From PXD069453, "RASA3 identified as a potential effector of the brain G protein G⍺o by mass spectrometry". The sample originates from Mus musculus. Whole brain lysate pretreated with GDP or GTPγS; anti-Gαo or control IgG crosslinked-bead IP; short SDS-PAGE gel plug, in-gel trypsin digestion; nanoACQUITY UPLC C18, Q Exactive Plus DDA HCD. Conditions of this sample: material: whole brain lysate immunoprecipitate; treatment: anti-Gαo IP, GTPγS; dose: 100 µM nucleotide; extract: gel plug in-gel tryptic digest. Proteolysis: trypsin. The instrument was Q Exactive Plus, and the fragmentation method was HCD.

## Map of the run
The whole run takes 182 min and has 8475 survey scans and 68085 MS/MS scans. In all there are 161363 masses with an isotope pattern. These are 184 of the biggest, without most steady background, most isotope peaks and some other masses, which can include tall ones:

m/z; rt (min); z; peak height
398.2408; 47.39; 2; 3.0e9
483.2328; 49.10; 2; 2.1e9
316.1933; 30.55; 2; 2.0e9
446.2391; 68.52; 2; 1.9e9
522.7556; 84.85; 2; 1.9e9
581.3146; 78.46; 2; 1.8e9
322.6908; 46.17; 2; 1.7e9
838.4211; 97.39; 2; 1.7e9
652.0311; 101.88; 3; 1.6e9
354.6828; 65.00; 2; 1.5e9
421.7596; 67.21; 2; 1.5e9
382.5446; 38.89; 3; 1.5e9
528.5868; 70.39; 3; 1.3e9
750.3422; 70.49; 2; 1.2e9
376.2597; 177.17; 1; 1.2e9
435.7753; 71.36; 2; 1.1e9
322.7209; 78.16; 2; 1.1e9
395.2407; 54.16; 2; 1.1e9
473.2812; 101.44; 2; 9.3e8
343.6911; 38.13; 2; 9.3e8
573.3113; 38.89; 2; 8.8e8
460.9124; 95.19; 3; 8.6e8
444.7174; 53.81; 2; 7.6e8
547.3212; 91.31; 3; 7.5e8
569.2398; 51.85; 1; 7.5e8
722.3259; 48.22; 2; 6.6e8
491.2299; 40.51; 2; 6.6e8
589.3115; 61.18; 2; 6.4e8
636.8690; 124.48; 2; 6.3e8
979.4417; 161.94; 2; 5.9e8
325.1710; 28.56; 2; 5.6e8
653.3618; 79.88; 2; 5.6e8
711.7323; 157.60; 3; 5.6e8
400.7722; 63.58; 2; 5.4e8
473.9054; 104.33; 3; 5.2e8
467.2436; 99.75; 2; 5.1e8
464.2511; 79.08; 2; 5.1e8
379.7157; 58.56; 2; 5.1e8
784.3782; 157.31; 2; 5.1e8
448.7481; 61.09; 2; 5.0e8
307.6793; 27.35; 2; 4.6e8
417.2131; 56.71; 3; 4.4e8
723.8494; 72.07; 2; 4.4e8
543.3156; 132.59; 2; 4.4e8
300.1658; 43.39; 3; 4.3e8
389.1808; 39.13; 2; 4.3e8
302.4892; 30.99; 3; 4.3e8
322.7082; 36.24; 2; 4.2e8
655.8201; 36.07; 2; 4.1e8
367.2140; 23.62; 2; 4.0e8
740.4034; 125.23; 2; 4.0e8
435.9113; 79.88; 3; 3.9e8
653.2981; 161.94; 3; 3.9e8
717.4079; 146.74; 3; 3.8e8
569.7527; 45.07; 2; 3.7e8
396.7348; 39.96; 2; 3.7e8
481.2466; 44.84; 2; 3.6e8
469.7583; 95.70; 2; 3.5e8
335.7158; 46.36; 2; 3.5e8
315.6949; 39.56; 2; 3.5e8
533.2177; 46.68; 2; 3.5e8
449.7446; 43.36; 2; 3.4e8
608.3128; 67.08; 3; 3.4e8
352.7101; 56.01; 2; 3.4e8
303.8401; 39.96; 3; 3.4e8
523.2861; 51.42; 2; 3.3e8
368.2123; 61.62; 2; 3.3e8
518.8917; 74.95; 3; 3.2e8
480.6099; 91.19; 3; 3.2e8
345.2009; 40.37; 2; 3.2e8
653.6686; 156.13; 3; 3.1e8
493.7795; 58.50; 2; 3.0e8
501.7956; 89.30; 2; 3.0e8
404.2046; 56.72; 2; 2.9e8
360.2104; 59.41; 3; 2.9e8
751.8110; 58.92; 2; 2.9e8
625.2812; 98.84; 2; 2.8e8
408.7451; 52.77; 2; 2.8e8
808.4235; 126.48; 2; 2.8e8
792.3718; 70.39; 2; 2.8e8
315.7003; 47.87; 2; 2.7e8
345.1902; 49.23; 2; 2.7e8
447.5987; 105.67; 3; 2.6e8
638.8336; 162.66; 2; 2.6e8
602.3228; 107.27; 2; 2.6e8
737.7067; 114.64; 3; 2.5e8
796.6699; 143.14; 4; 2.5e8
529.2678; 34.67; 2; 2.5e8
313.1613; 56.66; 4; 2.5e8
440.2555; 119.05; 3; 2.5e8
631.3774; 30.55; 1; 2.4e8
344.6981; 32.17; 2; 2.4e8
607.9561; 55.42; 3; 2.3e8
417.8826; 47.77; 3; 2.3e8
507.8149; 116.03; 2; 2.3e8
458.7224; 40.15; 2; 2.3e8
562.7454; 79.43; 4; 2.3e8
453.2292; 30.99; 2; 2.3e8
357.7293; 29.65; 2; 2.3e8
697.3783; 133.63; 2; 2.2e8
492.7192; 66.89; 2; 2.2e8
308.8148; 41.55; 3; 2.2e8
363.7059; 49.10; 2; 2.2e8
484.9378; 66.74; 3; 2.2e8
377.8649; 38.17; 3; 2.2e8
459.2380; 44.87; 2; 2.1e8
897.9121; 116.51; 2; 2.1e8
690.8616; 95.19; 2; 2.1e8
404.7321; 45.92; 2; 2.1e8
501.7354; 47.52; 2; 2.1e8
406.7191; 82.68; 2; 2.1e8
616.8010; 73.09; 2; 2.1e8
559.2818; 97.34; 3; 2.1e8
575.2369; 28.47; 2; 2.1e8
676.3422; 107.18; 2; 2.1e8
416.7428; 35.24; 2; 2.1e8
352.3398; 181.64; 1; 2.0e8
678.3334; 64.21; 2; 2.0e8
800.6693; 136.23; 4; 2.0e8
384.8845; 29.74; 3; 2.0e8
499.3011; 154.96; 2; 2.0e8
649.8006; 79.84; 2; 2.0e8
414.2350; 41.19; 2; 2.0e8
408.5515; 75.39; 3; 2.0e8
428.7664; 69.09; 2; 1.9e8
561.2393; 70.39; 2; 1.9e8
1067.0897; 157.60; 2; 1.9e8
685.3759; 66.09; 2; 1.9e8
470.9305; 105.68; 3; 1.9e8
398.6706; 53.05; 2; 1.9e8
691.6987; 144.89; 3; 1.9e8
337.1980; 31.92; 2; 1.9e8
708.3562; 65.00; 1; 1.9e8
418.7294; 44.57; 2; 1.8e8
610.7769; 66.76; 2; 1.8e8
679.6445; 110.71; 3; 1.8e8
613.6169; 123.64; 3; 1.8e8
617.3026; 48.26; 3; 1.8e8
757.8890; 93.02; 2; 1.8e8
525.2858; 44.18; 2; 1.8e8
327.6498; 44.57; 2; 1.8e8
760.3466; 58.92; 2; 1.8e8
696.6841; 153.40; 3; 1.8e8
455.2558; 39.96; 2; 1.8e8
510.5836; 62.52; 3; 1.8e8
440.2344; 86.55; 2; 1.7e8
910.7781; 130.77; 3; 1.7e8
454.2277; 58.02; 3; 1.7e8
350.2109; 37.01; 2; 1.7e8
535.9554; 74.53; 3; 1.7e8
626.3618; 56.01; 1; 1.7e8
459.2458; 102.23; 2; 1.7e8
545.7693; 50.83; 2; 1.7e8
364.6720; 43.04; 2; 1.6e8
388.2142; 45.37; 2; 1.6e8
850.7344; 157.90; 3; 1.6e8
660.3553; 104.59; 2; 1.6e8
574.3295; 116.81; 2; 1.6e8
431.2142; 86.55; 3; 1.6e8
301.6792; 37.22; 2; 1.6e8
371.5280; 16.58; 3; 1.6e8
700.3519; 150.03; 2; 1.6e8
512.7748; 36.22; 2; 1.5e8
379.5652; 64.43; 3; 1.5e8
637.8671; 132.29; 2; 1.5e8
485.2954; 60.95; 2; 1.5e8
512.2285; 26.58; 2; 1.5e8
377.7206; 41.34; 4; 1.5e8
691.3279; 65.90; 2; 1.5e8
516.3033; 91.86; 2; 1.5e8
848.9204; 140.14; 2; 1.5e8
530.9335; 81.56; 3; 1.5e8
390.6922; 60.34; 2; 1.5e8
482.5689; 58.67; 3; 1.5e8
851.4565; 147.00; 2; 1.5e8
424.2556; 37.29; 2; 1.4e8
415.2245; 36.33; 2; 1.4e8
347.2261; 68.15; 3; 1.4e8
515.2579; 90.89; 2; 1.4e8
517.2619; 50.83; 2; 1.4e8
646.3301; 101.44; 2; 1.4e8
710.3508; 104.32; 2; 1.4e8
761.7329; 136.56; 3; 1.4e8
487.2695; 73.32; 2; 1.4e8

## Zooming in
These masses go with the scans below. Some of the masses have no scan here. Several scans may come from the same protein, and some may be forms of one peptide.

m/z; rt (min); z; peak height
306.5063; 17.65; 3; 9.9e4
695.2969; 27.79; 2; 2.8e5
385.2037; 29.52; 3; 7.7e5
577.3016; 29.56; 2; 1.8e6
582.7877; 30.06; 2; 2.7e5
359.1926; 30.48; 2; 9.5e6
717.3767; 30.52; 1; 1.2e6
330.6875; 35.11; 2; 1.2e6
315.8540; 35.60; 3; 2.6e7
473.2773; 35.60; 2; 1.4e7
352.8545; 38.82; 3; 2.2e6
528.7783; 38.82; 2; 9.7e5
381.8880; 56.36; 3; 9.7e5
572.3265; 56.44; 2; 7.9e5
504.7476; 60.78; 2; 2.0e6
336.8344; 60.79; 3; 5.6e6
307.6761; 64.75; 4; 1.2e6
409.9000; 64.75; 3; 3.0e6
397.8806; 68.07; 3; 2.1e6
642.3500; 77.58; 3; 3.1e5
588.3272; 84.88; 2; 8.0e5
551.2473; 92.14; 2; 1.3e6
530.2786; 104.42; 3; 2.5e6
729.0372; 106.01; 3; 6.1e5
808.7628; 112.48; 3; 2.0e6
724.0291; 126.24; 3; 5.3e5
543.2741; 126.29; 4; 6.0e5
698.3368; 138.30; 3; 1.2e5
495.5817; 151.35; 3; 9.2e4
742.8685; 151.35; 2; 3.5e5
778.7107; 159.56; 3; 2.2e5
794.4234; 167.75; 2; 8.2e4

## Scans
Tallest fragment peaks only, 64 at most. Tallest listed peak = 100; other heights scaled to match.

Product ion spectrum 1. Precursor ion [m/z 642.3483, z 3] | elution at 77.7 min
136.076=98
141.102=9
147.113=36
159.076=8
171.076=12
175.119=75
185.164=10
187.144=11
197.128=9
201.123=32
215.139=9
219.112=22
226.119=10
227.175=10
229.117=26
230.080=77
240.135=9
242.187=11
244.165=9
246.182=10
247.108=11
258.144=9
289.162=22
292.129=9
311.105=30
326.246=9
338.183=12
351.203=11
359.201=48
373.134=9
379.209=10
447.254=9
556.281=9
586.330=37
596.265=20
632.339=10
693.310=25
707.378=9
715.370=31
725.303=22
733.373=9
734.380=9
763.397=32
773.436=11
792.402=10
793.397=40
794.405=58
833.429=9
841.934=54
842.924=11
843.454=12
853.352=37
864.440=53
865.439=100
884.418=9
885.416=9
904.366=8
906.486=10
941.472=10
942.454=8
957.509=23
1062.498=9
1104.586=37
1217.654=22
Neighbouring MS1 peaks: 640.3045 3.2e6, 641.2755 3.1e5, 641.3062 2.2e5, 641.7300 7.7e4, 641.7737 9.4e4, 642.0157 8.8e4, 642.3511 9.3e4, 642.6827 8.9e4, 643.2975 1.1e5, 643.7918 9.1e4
Hits: {"IKVDNHLFNKENLPSR with an M+1 precursor": "90%"}
From: Phosphatidylinositol 5-phosphate 4-kinase type-2 beta (Pip4k2b, Q80XI4)
Identified fragments:
mz,ion
175.119,y_1+
242.187,b_2+
359.201,y_3+
586.330,y_5+
707.378,b_6+
715.370,y_6+
792.402,y_13++
833.429,y_14-NH3++
841.934,y_14++
843.454,y_7+
957.509,y_8+
1104.586,y_9+
1217.654,y_10+

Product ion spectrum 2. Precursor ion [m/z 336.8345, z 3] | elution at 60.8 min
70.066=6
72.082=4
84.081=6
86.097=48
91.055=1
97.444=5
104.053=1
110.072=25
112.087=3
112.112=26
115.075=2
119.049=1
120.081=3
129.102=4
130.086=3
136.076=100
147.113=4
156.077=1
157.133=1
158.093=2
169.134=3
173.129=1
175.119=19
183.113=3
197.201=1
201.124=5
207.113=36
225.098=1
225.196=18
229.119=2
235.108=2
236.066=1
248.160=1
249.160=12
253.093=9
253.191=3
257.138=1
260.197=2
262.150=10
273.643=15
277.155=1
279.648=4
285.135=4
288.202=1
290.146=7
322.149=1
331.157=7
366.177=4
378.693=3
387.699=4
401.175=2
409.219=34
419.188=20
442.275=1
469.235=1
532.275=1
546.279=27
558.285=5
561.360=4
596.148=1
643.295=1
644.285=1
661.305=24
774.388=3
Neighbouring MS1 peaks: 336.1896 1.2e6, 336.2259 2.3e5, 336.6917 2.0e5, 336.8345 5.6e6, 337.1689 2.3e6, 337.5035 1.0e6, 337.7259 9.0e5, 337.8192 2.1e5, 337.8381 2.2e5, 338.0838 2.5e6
Hits: {"AYLDHFSR": "99%"}
From: Inactive hydroxysteroid dehydrogenase-like protein 1 (Hsdl1, Q8BTX9)
Identified fragments:
mz,ion
86.097,imm L/I
110.072,imm H
112.087,imm R-NH3
120.081,imm F
136.076,imm Y
158.093,y_1-NH3+
175.119,y_1+
201.124,internal-LD-CO
207.113,a_2+
225.098,internal-DH-CO
229.119,internal-LD
235.108,b_2+
249.160,internal-YL-CO
253.093,internal-DH
257.138,internal-HF-CO
262.150,y_2+
273.643,y_4++
277.155,internal-YL
285.135,internal-HF
322.149,y_5-H2O++
331.157,y_5++
366.177,internal-LDH
378.693,y_6-H2O++
387.699,y_6++
409.219,y_3+
469.235,y_7++
546.279,y_4+
643.295,y_5-H2O+
644.285,y_5-NH3+
661.305,y_5+
774.388,y_6+

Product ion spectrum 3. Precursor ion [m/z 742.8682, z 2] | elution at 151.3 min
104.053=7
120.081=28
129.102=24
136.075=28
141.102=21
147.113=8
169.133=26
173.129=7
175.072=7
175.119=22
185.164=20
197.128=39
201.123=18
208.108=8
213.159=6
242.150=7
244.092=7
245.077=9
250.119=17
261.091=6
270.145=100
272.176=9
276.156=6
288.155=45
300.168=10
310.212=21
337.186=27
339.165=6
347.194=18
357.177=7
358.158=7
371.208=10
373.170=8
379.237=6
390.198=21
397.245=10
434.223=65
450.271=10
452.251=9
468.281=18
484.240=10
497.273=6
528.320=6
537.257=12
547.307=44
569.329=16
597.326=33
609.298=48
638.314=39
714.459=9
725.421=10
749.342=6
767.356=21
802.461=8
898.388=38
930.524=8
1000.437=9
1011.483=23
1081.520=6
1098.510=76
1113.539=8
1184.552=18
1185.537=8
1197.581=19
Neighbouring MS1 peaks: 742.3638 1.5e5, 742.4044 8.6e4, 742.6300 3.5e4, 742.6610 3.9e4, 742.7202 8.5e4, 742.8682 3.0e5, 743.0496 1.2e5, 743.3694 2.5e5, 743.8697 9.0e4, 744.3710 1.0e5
Hits: {"SSLVSLMETFNEK": "99%"}
From: Cholesterol 24-hydroxylase (Cyp46a1, Q9WVK8)
Identified fragments:
mz,ion
104.053,imm M
120.081,imm F
129.102,y_1-H2O+
147.113,y_1+
175.072,b_2+
270.145,b_3-H2O+
276.156,y_2+
288.155,b_3+
373.170,y_3-NH3+
390.198,y_3+
569.329,b_6-H2O+
638.314,y_5+
749.342,y_6-H2O+
767.356,y_6+
898.388,y_7+
1011.483,y_8+
1098.510,y_9+
1197.581,y_10+

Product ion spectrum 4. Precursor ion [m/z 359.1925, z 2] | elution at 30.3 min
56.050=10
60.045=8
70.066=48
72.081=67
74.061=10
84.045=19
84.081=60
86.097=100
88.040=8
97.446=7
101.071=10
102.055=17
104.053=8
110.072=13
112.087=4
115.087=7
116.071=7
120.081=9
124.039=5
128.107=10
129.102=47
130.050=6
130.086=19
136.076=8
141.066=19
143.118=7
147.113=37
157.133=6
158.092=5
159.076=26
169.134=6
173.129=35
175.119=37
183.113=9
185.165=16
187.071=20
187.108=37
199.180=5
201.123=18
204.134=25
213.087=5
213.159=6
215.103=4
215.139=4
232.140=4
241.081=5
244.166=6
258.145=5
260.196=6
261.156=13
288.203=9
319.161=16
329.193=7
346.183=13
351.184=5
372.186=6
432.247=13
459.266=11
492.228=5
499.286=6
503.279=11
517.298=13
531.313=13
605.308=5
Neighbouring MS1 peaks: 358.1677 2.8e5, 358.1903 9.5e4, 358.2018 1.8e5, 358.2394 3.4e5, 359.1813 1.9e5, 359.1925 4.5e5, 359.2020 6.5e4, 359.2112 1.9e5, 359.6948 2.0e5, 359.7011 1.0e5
Hits: {"GEVLDGK": "95%"}
From: RUN domain-containing protein 3A (Rundc3a, O08576)
Identified fragments:
mz,ion
72.081,imm V
84.045,imm E-H2O
84.081,imm K-NH3
86.097,imm L/I
88.040,imm D
102.055,imm E
129.102,y_1-H2O+
130.086,y_1-NH3+
147.113,y_1+
159.076,a_2+
187.071,b_2+
187.108,y_2-NH3+
204.134,y_2+
258.145,a_3+
319.161,y_3+
432.247,y_4+
531.313,y_5+

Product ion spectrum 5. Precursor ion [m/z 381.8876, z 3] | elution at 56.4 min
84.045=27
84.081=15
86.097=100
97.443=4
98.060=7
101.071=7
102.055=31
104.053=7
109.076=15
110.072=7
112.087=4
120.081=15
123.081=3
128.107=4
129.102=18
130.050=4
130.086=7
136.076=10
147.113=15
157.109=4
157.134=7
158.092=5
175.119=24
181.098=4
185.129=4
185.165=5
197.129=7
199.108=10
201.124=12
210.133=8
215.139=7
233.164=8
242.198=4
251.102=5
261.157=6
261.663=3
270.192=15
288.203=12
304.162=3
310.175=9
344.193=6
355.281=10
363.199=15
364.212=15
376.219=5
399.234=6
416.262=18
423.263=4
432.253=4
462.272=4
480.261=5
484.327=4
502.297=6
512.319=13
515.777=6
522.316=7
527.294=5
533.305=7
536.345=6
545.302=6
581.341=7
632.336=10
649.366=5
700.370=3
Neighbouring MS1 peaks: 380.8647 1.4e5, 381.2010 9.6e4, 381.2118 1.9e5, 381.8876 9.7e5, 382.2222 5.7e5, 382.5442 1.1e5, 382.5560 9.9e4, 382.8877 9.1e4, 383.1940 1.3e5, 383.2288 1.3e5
Hits: {"RLLESEQLR": "99%"}
From: MAP kinase-activating death domain protein (Madd, Q80U28)
Identified fragments:
mz,ion
84.045,imm E-H2O
86.097,imm L/I
101.071,imm Q
102.055,imm E
112.087,imm R-NH3
157.109,y_1-H2O+
158.092,y_1-NH3+
175.119,y_1+
242.198,a_2+
270.192,b_2+
288.203,y_2+
355.281,a_3+
399.234,y_3-NH3+
416.262,y_3+
484.327,a_4+
512.319,b_4+
527.294,y_4-H2O+
545.302,y_4+
581.341,b_5-H2O+
632.336,y_5+

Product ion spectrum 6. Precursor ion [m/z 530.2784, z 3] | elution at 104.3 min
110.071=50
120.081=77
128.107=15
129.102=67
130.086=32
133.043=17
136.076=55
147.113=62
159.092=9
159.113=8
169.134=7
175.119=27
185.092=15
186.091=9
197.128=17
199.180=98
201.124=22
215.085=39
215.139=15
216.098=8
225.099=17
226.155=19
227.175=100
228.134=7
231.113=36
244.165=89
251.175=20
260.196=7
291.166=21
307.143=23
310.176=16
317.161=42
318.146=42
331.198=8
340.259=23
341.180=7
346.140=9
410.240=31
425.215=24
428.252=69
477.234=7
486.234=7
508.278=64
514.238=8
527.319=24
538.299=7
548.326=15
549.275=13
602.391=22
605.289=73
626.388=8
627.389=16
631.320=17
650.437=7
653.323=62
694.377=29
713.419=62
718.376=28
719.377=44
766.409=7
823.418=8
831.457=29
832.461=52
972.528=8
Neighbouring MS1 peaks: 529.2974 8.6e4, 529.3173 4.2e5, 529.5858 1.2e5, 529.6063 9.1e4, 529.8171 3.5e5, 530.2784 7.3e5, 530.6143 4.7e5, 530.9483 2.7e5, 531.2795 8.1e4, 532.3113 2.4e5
Hits: {"HSSLIDIESVPTYK": "99%"}
From: RAS guanyl-releasing protein 2 (Rasgrp2, Q9QUG9)
Identified fragments:
mz,ion
110.071,imm H
129.102,y_1-H2O+
130.086,y_1-NH3+
136.076,imm Y
147.113,y_1+
225.099,b_2+
310.176,y_2+
425.215,b_4+
508.278,y_4+
538.299,b_5+
631.320,b_12-H2O++
653.323,b_6+
694.377,y_6+
766.409,b_7+
823.418,y_7+

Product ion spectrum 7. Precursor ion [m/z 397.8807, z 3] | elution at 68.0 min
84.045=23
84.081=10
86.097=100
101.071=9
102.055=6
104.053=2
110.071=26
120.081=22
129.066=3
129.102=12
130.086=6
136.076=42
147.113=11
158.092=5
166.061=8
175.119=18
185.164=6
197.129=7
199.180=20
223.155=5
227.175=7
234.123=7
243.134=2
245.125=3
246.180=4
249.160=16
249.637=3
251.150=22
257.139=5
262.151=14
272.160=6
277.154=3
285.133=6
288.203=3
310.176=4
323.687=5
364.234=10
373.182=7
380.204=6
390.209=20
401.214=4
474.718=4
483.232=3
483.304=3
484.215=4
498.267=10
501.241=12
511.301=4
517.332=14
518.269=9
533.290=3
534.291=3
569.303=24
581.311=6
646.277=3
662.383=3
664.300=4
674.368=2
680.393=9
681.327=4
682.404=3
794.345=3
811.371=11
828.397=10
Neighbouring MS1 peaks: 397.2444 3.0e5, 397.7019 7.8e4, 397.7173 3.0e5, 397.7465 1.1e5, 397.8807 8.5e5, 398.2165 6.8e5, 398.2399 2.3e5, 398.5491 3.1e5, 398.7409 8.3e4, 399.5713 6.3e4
Hits: {"LLHFYQQSR": "99%"}
From: RAS guanyl-releasing protein 2 (Rasgrp2, Q9QUG9)
Identified fragments:
mz,ion
84.045,imm Q-NH3
86.097,imm L/I
101.071,imm Q
110.071,imm H
120.081,imm F
136.076,imm Y
158.092,y_1-NH3+
175.119,y_1+
199.180,a_2+
223.155,internal-LH-CO
227.175,b_2+
245.125,y_2-NH3+
251.150,internal-LH
257.139,internal-HF-CO
262.151,y_2+
285.133,internal-HF
364.234,b_3+
373.182,y_3-NH3+
390.209,y_3+
474.718,y_7-NH3++
483.232,y_7++
483.304,a_4+
501.241,y_4-NH3+
511.301,b_4+
518.269,y_4+
664.300,y_5-NH3+
674.368,b_5+
681.327,y_5+
811.371,y_6-NH3+
828.397,y_6+

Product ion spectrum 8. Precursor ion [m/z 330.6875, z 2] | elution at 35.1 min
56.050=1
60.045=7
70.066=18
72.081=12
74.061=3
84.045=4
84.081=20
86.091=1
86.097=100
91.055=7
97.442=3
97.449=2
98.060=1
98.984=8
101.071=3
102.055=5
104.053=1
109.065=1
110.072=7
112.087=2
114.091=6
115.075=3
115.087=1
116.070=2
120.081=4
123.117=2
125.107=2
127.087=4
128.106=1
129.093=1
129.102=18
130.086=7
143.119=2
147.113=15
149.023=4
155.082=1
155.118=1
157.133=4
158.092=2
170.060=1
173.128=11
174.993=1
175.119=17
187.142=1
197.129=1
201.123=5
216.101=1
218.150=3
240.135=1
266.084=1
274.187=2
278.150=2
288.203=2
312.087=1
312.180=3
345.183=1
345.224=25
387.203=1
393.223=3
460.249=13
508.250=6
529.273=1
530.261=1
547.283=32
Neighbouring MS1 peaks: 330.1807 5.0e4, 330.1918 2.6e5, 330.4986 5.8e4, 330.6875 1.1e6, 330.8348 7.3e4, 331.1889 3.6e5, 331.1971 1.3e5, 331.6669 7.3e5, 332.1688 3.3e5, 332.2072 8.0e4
Hits: {"LQGGSAK": "75%"}
From: Kinesin-like protein (Kif19b, A0A1B0GSG7), if the peptide is right
Identified fragments:
mz,ion
60.045,imm S
84.045,imm Q-NH3
84.081,imm K-NH3
86.097,imm L/I
101.071,imm Q
129.102,y_1-H2O+
130.086,y_1-NH3+
147.113,y_1+
201.123,y_2-NH3+
218.150,y_2+
345.183,y_4-NH3+
529.273,y_6-H2O+
530.261,y_6-NH3+
547.283,y_6+

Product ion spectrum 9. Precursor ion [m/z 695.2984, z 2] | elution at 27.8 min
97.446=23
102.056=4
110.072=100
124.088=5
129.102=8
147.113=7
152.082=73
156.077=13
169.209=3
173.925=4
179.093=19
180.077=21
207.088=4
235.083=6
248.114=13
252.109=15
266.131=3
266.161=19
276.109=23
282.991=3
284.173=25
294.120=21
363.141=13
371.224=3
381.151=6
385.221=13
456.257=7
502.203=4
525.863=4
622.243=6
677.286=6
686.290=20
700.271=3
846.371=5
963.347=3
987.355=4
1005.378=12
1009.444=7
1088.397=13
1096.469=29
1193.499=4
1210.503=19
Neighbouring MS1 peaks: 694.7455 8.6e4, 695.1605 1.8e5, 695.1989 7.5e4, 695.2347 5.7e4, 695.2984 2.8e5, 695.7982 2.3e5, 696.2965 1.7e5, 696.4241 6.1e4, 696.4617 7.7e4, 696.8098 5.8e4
Hits: {"(ac)-HNSYTC(cam)EATHK": "85%"}
From: Immunoglobulin kappa constant (Igkc, P01837)
Identified fragments:
mz,ion
102.056,imm E
110.072,imm H
129.102,y_1-H2O+
147.113,y_1+
152.082,a_1+
180.077,b_1+
266.161,y_2-H2O+
276.109,b_2-H2O+
284.173,y_2+
294.120,b_2+
363.141,b_3-H2O+
381.151,b_3+
385.221,y_3+
456.257,y_4+
622.243,b_10++
686.290,prec-H2O++
846.371,y_7+
987.355,b_8-H2O+
1005.378,b_8+
1009.444,y_8+
1088.397,b_9-H2O+
1096.469,y_9+
1193.499,y_10-NH3+
1210.503,y_10+

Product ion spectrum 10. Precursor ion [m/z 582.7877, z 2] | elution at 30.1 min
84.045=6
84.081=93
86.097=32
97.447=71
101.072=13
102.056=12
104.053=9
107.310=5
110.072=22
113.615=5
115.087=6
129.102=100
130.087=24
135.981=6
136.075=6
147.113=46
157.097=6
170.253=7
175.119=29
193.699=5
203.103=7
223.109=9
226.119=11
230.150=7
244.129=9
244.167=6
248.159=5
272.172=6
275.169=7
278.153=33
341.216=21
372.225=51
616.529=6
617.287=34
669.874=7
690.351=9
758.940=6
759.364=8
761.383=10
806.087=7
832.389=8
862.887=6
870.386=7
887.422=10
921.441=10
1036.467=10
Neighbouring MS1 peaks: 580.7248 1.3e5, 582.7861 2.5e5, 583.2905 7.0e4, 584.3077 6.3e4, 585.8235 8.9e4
Hits: {"KDNSNSLQMK": "99%"}
From: RAS guanyl-releasing protein 2 (Rasgrp2, Q9QUG9)
Identified fragments:
mz,ion
84.045,imm Q-NH3
84.081,imm K-NH3
86.097,imm L/I
101.072,imm Q
104.053,imm M
129.102,y_1-H2O+
130.087,y_1-NH3+
147.113,y_1+
226.119,b_2-H2O+
244.129,b_2+
278.153,y_2+
759.364,b_7+
887.422,b_8+
921.441,y_8+
1036.467,y_9+

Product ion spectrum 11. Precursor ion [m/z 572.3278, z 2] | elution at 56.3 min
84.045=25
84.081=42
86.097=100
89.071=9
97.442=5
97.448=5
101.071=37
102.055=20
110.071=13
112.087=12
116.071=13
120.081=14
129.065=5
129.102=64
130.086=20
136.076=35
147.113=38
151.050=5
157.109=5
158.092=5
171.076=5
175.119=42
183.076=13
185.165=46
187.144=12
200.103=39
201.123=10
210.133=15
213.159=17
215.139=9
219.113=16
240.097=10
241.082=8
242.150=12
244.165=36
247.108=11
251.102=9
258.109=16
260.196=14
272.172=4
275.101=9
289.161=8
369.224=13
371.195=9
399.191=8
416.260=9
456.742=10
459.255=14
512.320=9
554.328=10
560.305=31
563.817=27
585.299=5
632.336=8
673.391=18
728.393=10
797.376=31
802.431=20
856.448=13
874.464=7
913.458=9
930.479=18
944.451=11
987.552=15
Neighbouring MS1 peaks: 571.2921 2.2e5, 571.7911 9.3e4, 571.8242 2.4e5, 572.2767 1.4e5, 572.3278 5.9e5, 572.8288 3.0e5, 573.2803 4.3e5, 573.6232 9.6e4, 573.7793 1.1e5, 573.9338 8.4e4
Same neutral mass as scan 5, at another charge and at about the same time. The peaks in common include that scan's b_4+, y_1+, y_3+ and y_5+.
Hits: {"RLLESEQLR": "99%"}
From: MAP kinase-activating death domain protein (Madd, Q80U28)
Identified fragments:
mz,ion
84.045,imm E-H2O
86.097,imm L/I
101.071,imm Q
102.055,imm E
112.087,imm R-NH3
157.109,y_1-H2O+
158.092,y_1-NH3+
175.119,y_1+
371.195,internal-EQL
416.260,y_3+
512.320,b_4+
563.817,prec-NH3++
632.336,y_5+
728.393,b_6+
856.448,b_7+
874.464,y_7+
987.552,y_8+

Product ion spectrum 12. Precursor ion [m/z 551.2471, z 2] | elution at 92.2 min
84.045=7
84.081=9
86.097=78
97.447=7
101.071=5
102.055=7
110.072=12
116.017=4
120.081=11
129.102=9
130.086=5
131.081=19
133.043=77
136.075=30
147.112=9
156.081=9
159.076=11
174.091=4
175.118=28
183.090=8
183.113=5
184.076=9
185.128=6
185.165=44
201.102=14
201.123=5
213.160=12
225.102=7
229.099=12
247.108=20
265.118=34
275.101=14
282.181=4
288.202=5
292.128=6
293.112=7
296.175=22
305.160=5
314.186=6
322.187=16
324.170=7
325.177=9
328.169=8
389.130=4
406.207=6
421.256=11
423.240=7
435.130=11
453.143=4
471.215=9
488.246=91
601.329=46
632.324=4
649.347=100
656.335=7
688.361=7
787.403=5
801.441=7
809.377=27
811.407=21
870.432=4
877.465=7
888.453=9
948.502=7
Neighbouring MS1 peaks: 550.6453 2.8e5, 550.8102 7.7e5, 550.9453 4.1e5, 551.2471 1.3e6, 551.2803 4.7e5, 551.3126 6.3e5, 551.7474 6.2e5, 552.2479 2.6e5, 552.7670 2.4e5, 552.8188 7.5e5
Hits: {"EYC(cam)PMVFR": "99%"}
From: Phosphatidylinositol 5-phosphate 4-kinase type-2 beta (Pip4k2b, Q80XI4) (or a close relative)
Identified fragments:
mz,ion
84.045,imm E-H2O
102.055,a_1+
120.081,imm F
133.043,imm C(cam)
136.075,imm Y
175.118,y_1+
265.118,a_2+
275.101,b_2-H2O+
293.112,b_2+
305.160,y_2-NH3+
322.187,y_2+
325.177,y_5++
328.169,internal-PMV
389.130,internal-C(cam)PM
421.256,y_3+
435.130,b_3-H2O+
453.143,b_3+
632.324,y_5-NH3+
649.347,y_5+
809.377,y_6+

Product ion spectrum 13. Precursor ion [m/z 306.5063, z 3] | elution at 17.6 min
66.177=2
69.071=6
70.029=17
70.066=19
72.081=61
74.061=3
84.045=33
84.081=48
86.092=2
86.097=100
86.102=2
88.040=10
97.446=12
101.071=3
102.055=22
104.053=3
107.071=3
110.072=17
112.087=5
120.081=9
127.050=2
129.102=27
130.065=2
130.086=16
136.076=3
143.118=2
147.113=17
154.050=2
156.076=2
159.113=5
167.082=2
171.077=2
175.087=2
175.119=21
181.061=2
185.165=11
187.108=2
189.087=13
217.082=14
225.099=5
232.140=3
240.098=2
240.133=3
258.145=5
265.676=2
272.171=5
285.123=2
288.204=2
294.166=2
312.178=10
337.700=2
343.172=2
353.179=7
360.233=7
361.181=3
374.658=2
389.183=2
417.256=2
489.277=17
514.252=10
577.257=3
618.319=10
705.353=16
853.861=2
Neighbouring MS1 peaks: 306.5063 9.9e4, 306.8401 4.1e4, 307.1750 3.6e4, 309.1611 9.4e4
Hits: {"IVSEEGRK": "98%"}
From: Voltage-gated potassium channel subunit beta-1 (Kcnab1, P63143)
Identified fragments:
mz,ion
72.081,imm V
74.061,y_1++
84.045,imm E-H2O
84.081,imm K-NH3
86.097,imm L/I
102.055,imm E
112.087,imm R-NH3
129.102,y_1-H2O+
130.086,y_1-NH3+
147.113,y_1+
159.113,internal-VS-CO
185.165,a_2+
187.108,internal-VS
189.087,internal-SE-CO
217.082,internal-SE
343.172,internal-EGR
353.179,y_6++
360.233,y_3+
489.277,y_4+
618.319,y_5+
705.353,y_6+

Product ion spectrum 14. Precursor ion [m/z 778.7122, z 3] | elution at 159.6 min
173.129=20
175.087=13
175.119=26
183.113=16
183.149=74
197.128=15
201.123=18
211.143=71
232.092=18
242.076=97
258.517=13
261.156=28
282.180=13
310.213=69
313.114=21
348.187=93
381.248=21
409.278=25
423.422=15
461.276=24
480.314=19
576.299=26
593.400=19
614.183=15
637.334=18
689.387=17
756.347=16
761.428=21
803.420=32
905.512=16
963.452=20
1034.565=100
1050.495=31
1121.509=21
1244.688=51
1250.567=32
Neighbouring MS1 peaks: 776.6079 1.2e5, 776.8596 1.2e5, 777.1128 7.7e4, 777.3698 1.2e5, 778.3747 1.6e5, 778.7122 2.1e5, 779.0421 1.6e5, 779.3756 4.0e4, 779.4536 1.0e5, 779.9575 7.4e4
Hits: {"DGSAPIVVALC(cam)EASC(cam)NLDISNK with an M+1 precursor": "90%"}
From: Death-associated protein kinase 1 (Dapk1, Q80YE7)
Identified fragments:
mz,ion
173.129,internal-IS-CO
183.113,internal-IS-H2O
183.149,internal-PI-CO
201.123,internal-IS
211.143,internal-PI
232.092,a_3+
242.076,b_3-H2O+
261.156,y_2+
282.180,internal-API
310.213,internal-PIV
313.114,b_4-H2O+
348.187,y_3+
381.248,internal-APIV
409.278,internal-PIVV
461.276,y_4+
576.299,y_5+
593.400,internal-PIVVAL
689.387,y_6+
803.420,y_7+
905.512,b_10-H2O+
963.452,y_8+
1050.495,y_9+
1121.509,y_10+
1250.567,y_11+

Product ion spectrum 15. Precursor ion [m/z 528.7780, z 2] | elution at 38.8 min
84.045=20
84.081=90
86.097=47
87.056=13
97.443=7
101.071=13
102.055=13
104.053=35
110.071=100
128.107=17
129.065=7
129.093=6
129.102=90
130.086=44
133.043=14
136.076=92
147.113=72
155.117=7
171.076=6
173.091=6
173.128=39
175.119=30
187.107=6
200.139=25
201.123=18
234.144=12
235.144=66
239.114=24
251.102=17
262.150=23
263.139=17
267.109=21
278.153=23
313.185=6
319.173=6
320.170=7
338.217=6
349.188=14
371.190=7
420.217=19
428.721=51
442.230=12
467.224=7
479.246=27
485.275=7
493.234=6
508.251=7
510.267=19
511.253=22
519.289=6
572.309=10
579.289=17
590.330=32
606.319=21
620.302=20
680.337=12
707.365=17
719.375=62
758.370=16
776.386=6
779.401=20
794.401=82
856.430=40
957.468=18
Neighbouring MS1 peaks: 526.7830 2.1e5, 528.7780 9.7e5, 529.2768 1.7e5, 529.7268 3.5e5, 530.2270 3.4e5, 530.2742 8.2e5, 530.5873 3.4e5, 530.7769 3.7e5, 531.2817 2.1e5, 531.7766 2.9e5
Hits: {"VTHELQAMK": "99%"}
From: 26S proteasome regulatory subunit 6A (Psmc3, O88685)
Identified fragments:
mz,ion
84.045,imm E-H2O
84.081,imm K-NH3
86.097,imm L/I
101.071,imm Q
102.055,imm E
104.053,imm M
110.071,imm H
129.102,y_1-H2O+
130.086,y_1-NH3+
147.113,y_1+
173.128,a_2+
201.123,b_2+
239.114,internal-TH
267.109,internal-HE
278.153,y_2+
313.185,internal-LQA
320.170,b_3-H2O+
349.188,y_3+
371.190,internal-ELQ
428.721,y_7++
442.230,internal-ELQA
467.224,b_4+
479.246,y_8++
508.251,internal-HELQ
590.330,y_5+
719.375,y_6+
779.401,b_7+
856.430,y_7+
957.468,y_8+

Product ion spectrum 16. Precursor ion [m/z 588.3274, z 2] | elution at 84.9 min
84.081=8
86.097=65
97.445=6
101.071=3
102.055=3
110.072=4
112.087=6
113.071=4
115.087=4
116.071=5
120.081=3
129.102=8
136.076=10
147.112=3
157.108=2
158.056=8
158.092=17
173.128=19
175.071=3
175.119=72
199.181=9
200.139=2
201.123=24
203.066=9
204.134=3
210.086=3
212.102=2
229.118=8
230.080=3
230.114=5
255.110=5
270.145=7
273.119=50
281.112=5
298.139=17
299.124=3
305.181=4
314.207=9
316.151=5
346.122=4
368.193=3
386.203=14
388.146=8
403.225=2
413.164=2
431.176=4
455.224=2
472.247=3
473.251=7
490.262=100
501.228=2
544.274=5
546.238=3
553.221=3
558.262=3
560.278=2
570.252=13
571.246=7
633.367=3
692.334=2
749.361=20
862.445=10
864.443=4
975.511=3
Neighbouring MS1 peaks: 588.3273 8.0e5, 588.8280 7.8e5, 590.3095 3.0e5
Hits: {"SLLIGC(cam)QVTGK": "99%"}
From: ATP-sensitive inward rectifier potassium channel 10 (Kcnj10, Q9JM63)
Identified fragments:
mz,ion
84.081,imm K-NH3
86.097,imm L/I
101.071,imm Q
129.102,y_1-H2O+
147.112,y_1+
173.128,a_2+
201.123,b_2+
204.134,y_2+
305.181,y_3+
314.207,b_3+
386.203,internal-QVTG
692.334,y_6+
749.361,y_7+
862.445,y_8+

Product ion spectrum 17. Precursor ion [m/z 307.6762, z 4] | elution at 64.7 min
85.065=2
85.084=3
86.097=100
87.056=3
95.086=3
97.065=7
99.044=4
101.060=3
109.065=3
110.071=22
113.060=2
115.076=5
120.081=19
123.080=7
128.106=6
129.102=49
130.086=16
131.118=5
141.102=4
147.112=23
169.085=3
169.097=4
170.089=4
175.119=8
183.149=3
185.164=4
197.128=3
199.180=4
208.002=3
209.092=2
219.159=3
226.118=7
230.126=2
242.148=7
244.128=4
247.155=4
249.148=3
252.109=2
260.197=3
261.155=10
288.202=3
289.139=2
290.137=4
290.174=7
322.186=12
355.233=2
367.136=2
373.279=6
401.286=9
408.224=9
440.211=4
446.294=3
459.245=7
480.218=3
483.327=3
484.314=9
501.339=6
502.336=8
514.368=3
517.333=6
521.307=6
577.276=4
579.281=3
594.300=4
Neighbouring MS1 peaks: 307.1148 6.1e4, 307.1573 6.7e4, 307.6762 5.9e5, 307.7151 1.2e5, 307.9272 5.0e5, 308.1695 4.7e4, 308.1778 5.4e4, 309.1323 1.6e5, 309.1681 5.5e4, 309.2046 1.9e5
Hits: {"IKVDNHLFNK": "90%"}
From: Phosphatidylinositol 5-phosphate 4-kinase type-2 beta (Pip4k2b, Q80XI4) (or a close relative)
Identified fragments:
mz,ion
86.097,imm L/I
87.056,imm N
110.071,imm H
120.081,imm F
129.102,y_1-H2O+
130.086,y_1-NH3+
147.112,y_1+
244.128,y_2-NH3+
252.109,internal-NH
261.155,y_2+
367.136,internal-DNH
408.224,y_3+
480.218,internal-DNHL
521.307,y_4+

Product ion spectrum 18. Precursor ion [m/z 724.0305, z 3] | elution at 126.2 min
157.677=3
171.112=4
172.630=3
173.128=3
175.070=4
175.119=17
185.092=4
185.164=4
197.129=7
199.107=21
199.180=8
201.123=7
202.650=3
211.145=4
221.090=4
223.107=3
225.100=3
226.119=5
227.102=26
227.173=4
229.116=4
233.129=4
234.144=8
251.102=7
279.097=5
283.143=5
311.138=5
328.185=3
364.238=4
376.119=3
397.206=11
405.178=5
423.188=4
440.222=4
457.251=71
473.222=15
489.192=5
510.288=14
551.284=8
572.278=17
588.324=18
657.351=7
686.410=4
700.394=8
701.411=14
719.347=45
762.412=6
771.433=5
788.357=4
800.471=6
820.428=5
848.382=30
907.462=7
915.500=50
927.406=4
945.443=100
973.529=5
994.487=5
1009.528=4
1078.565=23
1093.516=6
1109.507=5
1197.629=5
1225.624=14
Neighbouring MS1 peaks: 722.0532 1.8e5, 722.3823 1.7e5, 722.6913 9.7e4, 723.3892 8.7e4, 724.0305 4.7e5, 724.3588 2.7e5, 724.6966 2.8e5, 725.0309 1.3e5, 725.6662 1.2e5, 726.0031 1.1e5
Hits: {"ILHSHLVDYFPEFDGPQR": "99%"}
From: Guanine nucleotide-binding protein subunit alpha-11 (Gna11, P21278)
Identified fragments:
mz,ion
175.119,y_1+
199.107,internal-PE-CO
199.180,a_2+
225.100,internal-HS
226.119,internal-PQ
227.102,internal-PE
227.173,b_2+
251.102,internal-DY-CO
279.097,internal-DY
283.143,internal-YF-CO
311.138,internal-YF
328.185,internal-LVD
364.238,b_3+
440.222,y_4-NH3+
457.251,y_4+
473.222,y_8++
572.278,y_5+
588.324,b_5+
701.411,b_6+
719.347,y_6+
800.471,b_7+
848.382,y_7+
915.500,b_8+
945.443,y_8+
1078.565,b_9+
1225.624,b_10+

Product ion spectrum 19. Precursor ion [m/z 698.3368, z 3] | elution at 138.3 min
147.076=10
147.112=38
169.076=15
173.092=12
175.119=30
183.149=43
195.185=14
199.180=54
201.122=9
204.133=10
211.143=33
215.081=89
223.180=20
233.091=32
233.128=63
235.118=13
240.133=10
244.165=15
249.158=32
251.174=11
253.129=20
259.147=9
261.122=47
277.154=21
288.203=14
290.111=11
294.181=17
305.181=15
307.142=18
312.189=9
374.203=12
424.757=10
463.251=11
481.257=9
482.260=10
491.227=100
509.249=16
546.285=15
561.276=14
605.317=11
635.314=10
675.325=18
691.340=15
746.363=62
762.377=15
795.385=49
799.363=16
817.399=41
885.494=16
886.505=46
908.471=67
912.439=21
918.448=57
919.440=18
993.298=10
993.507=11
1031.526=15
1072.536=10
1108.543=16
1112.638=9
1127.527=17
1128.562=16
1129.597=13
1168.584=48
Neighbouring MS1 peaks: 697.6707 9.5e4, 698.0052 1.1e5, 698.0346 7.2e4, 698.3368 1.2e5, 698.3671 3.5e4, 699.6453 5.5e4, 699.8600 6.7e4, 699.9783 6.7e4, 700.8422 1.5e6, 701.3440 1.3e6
Hits: {"DPTPSMLGLC(cam)GSLASIPSC(cam)K with an M+2 precursor": "90%"}
From: RUN domain-containing protein 3A (Rundc3a, O08576)
Identified fragments:
mz,ion
147.112,y_1+
290.111,y_2-NH3+
307.142,y_2+
491.227,y_4+
675.325,y_13++
691.340,y_6+
762.377,y_7+
799.363,b_8+
912.439,b_9+

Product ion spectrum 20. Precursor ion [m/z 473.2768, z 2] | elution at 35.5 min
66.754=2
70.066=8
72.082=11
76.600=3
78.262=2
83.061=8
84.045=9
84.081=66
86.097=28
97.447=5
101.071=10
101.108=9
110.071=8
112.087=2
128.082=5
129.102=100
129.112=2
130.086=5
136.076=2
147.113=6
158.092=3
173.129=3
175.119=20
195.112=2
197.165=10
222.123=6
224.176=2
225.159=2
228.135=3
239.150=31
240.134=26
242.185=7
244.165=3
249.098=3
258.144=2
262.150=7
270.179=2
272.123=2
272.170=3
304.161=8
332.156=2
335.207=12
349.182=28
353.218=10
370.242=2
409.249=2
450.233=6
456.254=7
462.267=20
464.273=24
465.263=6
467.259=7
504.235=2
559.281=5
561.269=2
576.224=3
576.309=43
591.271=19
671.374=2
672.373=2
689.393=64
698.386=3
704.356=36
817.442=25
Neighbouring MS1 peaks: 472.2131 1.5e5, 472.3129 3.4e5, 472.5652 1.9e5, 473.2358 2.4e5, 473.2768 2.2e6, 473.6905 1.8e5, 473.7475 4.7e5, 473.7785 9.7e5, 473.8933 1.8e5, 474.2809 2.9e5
Hits: {"QKLNLSSR": "90%"}
From: Myosin-10 (Myh10, Q61879)
Identified fragments:
mz,ion
84.045,imm Q-NH3
84.081,imm K-NH3
86.097,imm L/I
101.071,a_1+
101.108,imm K
112.087,imm R-NH3
129.112,imm R
158.092,y_1-NH3+
175.119,y_1+
228.135,internal-LN
239.150,b_2-H2O+
240.134,b_2-NH3+
242.185,internal-KL
262.150,y_2+
332.156,y_3-NH3+
349.182,y_3+
353.218,b_3-NH3+
370.242,b_3+
409.249,y_7++
462.267,y_4+
464.273,prec-H2O++
467.259,b_4-NH3+
559.281,y_5-NH3+
576.309,y_5+
672.373,y_6-NH3+
689.393,y_6+

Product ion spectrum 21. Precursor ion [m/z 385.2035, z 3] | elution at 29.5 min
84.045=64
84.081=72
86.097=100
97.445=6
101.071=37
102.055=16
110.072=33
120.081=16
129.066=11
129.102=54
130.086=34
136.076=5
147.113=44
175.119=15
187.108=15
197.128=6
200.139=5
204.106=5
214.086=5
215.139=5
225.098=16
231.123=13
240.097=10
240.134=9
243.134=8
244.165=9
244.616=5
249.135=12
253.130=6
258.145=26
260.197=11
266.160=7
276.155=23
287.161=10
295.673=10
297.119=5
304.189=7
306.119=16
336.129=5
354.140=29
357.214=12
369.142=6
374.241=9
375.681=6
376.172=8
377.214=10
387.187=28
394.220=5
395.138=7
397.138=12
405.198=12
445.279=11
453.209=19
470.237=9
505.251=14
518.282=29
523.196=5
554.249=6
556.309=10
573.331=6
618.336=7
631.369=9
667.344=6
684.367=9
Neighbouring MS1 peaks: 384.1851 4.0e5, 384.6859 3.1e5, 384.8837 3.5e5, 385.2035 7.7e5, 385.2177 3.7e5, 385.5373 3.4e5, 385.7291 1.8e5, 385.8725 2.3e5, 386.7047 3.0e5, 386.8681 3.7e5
Hits: {"HSEVQQANLK": "99%"}
From: Coatomer subunit beta' (Copb2, O55029)
Identified fragments:
mz,ion
84.045,imm E-H2O
84.081,imm K-NH3
86.097,imm L/I
101.071,imm Q
102.055,imm E
110.072,imm H
129.102,y_1-H2O+
130.086,y_1-NH3+
147.113,y_1+
225.098,b_2+
260.197,y_2+
336.129,b_3-H2O+
354.140,b_3+
357.214,y_3-NH3+
374.241,y_3+
445.279,y_4+
453.209,b_4+
556.309,y_5-NH3+
573.331,y_5+
684.367,y_6-NH3+
Apparently also in the isolation window: KHQQLLEEK [z=3] - b_2+ 266.160, y_2+ 276.155, b_3+ 394.220, y_3+ 405.198, y_4+ 518.282, y_5+ 631.369

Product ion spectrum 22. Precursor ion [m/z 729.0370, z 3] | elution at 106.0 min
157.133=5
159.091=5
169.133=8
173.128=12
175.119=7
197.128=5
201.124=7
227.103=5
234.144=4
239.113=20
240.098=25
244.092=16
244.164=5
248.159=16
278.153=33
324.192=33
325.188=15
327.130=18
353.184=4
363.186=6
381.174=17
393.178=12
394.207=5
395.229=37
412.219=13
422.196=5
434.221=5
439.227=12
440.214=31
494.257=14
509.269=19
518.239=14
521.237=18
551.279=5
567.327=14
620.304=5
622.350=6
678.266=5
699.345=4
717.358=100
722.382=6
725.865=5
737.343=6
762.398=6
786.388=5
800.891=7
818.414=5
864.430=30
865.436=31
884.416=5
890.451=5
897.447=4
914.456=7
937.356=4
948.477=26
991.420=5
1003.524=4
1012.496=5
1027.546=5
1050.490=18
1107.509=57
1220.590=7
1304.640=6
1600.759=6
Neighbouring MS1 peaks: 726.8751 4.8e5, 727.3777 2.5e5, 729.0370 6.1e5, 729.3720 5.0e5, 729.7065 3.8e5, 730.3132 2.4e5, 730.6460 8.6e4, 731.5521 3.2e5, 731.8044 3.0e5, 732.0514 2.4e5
Hits: {"QQSIKPGPELGGEFPVQDMK": "99%"}
From: MAP kinase-activating death domain protein (Madd, Q80U28)
Identified fragments:
mz,ion
169.133,internal-PV-CO
173.128,internal-SI-CO
197.128,internal-PV
201.124,internal-SI
227.103,internal-PE
239.113,b_2-H2O+
240.098,b_2-NH3+
244.092,internal-QD
278.153,y_2+
325.188,internal-PVQ
327.130,b_3-NH3+
381.174,internal-PGPE
393.178,y_3+
439.227,b_4-H2O+
440.214,b_4-NH3+
494.257,internal-PGPEL
521.237,y_4+
551.279,internal-PGPELG
567.327,b_5-H2O+
620.304,y_5+
699.345,y_6-H2O+
717.358,y_6+
722.382,b_7-NH3+
725.865,b_14-H2O++
800.891,y_15++
864.430,y_7+
865.436,y_7+ isotope
948.477,b_9-NH3+
1050.490,y_9+
1107.509,y_10+
1220.590,y_11+
1304.640,b_13-NH3+
1600.759,y_15+

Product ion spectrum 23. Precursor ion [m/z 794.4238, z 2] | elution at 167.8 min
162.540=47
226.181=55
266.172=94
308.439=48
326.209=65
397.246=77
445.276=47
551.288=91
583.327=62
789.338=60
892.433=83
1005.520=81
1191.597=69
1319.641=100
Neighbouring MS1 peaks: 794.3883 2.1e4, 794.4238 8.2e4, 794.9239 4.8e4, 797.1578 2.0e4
Hits: {"(ac)-ILGAWLAEETSSLR": "40%"}
From: Neurochondrin (Ncdn, Q9Z0E0), if the peptide is right
Identified fragments:
mz,ion
326.209,b_3+
397.246,b_4+
583.327,b_5+
892.433,y_8+
1005.520,y_9+
1191.597,y_10+
1319.641,y_12+

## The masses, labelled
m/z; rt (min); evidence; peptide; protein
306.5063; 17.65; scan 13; IVSEEGRK; Kcnab1
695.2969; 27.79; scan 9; (ac)-HNSYTC(cam)EATHK; Igkc
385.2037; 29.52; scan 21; HSEVQQANLK; Copb2
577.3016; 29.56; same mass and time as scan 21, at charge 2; HSEVQQANLK; Copb2
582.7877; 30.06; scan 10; KDNSNSLQMK; Rasgrp2
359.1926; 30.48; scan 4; GEVLDGK; Rundc3a
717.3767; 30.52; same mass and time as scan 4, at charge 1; GEVLDGK; Rundc3a
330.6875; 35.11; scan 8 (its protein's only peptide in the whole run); LQGGSAK (uncertain); Kif19b, if the peptide is right (rests on one peptide)
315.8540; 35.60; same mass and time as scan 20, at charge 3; QKLNLSSR; Myh10
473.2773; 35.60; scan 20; QKLNLSSR; Myh10
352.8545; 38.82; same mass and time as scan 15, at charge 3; VTHELQAMK; Psmc3
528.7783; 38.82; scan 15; VTHELQAMK; Psmc3
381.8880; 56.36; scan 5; RLLESEQLR; Madd
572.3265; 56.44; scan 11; RLLESEQLR; Madd
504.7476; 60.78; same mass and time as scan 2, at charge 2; AYLDHFSR; Hsdl1
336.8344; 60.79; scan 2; AYLDHFSR; Hsdl1
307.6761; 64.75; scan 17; IKVDNHLFNK; Pip4k2b (or a close relative)
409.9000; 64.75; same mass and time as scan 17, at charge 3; IKVDNHLFNK; Pip4k2b (or a close relative)
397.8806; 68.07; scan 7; LLHFYQQSR; Rasgrp2
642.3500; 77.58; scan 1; IKVDNHLFNKENLPSR with an M+1 precursor; Pip4k2b
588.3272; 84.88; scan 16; SLLIGC(cam)QVTGK; Kcnj10
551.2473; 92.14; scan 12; EYC(cam)PMVFR; Pip4k2b (or a close relative)
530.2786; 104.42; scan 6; HSSLIDIESVPTYK; Rasgrp2
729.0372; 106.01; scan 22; QQSIKPGPELGGEFPVQDMK; Madd
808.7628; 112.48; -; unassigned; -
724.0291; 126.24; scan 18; ILHSHLVDYFPEFDGPQR; Gna11
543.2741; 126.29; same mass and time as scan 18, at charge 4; ILHSHLVDYFPEFDGPQR; Gna11
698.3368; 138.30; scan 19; DPTPSMLGLC(cam)GSLASIPSC(cam)K with an M+2 precursor; Rundc3a
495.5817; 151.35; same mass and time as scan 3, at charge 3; SSLVSLMETFNEK; Cyp46a1
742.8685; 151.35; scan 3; SSLVSLMETFNEK; Cyp46a1
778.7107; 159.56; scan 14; DGSAPIVVALC(cam)EASC(cam)NLDISNK with an M+1 precursor; Dapk1
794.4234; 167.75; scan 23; (ac)-ILGAWLAEETSSLR (only a guess); Ncdn, if the peptide is right

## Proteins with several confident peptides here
- Scans 1, 12 and 17: 3 peptides of Phosphatidylinositol 5-phosphate 4-kinase type-2 beta (Pip4k2b, Q80XI4). These scans cover residues 77-92 and 97-104 of its 416 residues. 2 of the peptides could also come from a close relative.
- Scans 4 and 19: 2 peptides of RUN domain-containing protein 3A (Rundc3a, O08576). These scans cover residues 188-194 and 402-421 of its 446 residues.
- Scans 5, 11 and 22: 2 peptides of MAP kinase-activating death domain protein (Madd, Q80U28). These scans cover residues 967-975 and 1529-1548 of its 1577 residues.
- Scans 6, 7 and 10: 3 peptides of RAS guanyl-releasing protein 2 (Rasgrp2, Q9QUG9). These scans cover residues 56-74 and 115-128 of its 608 residues.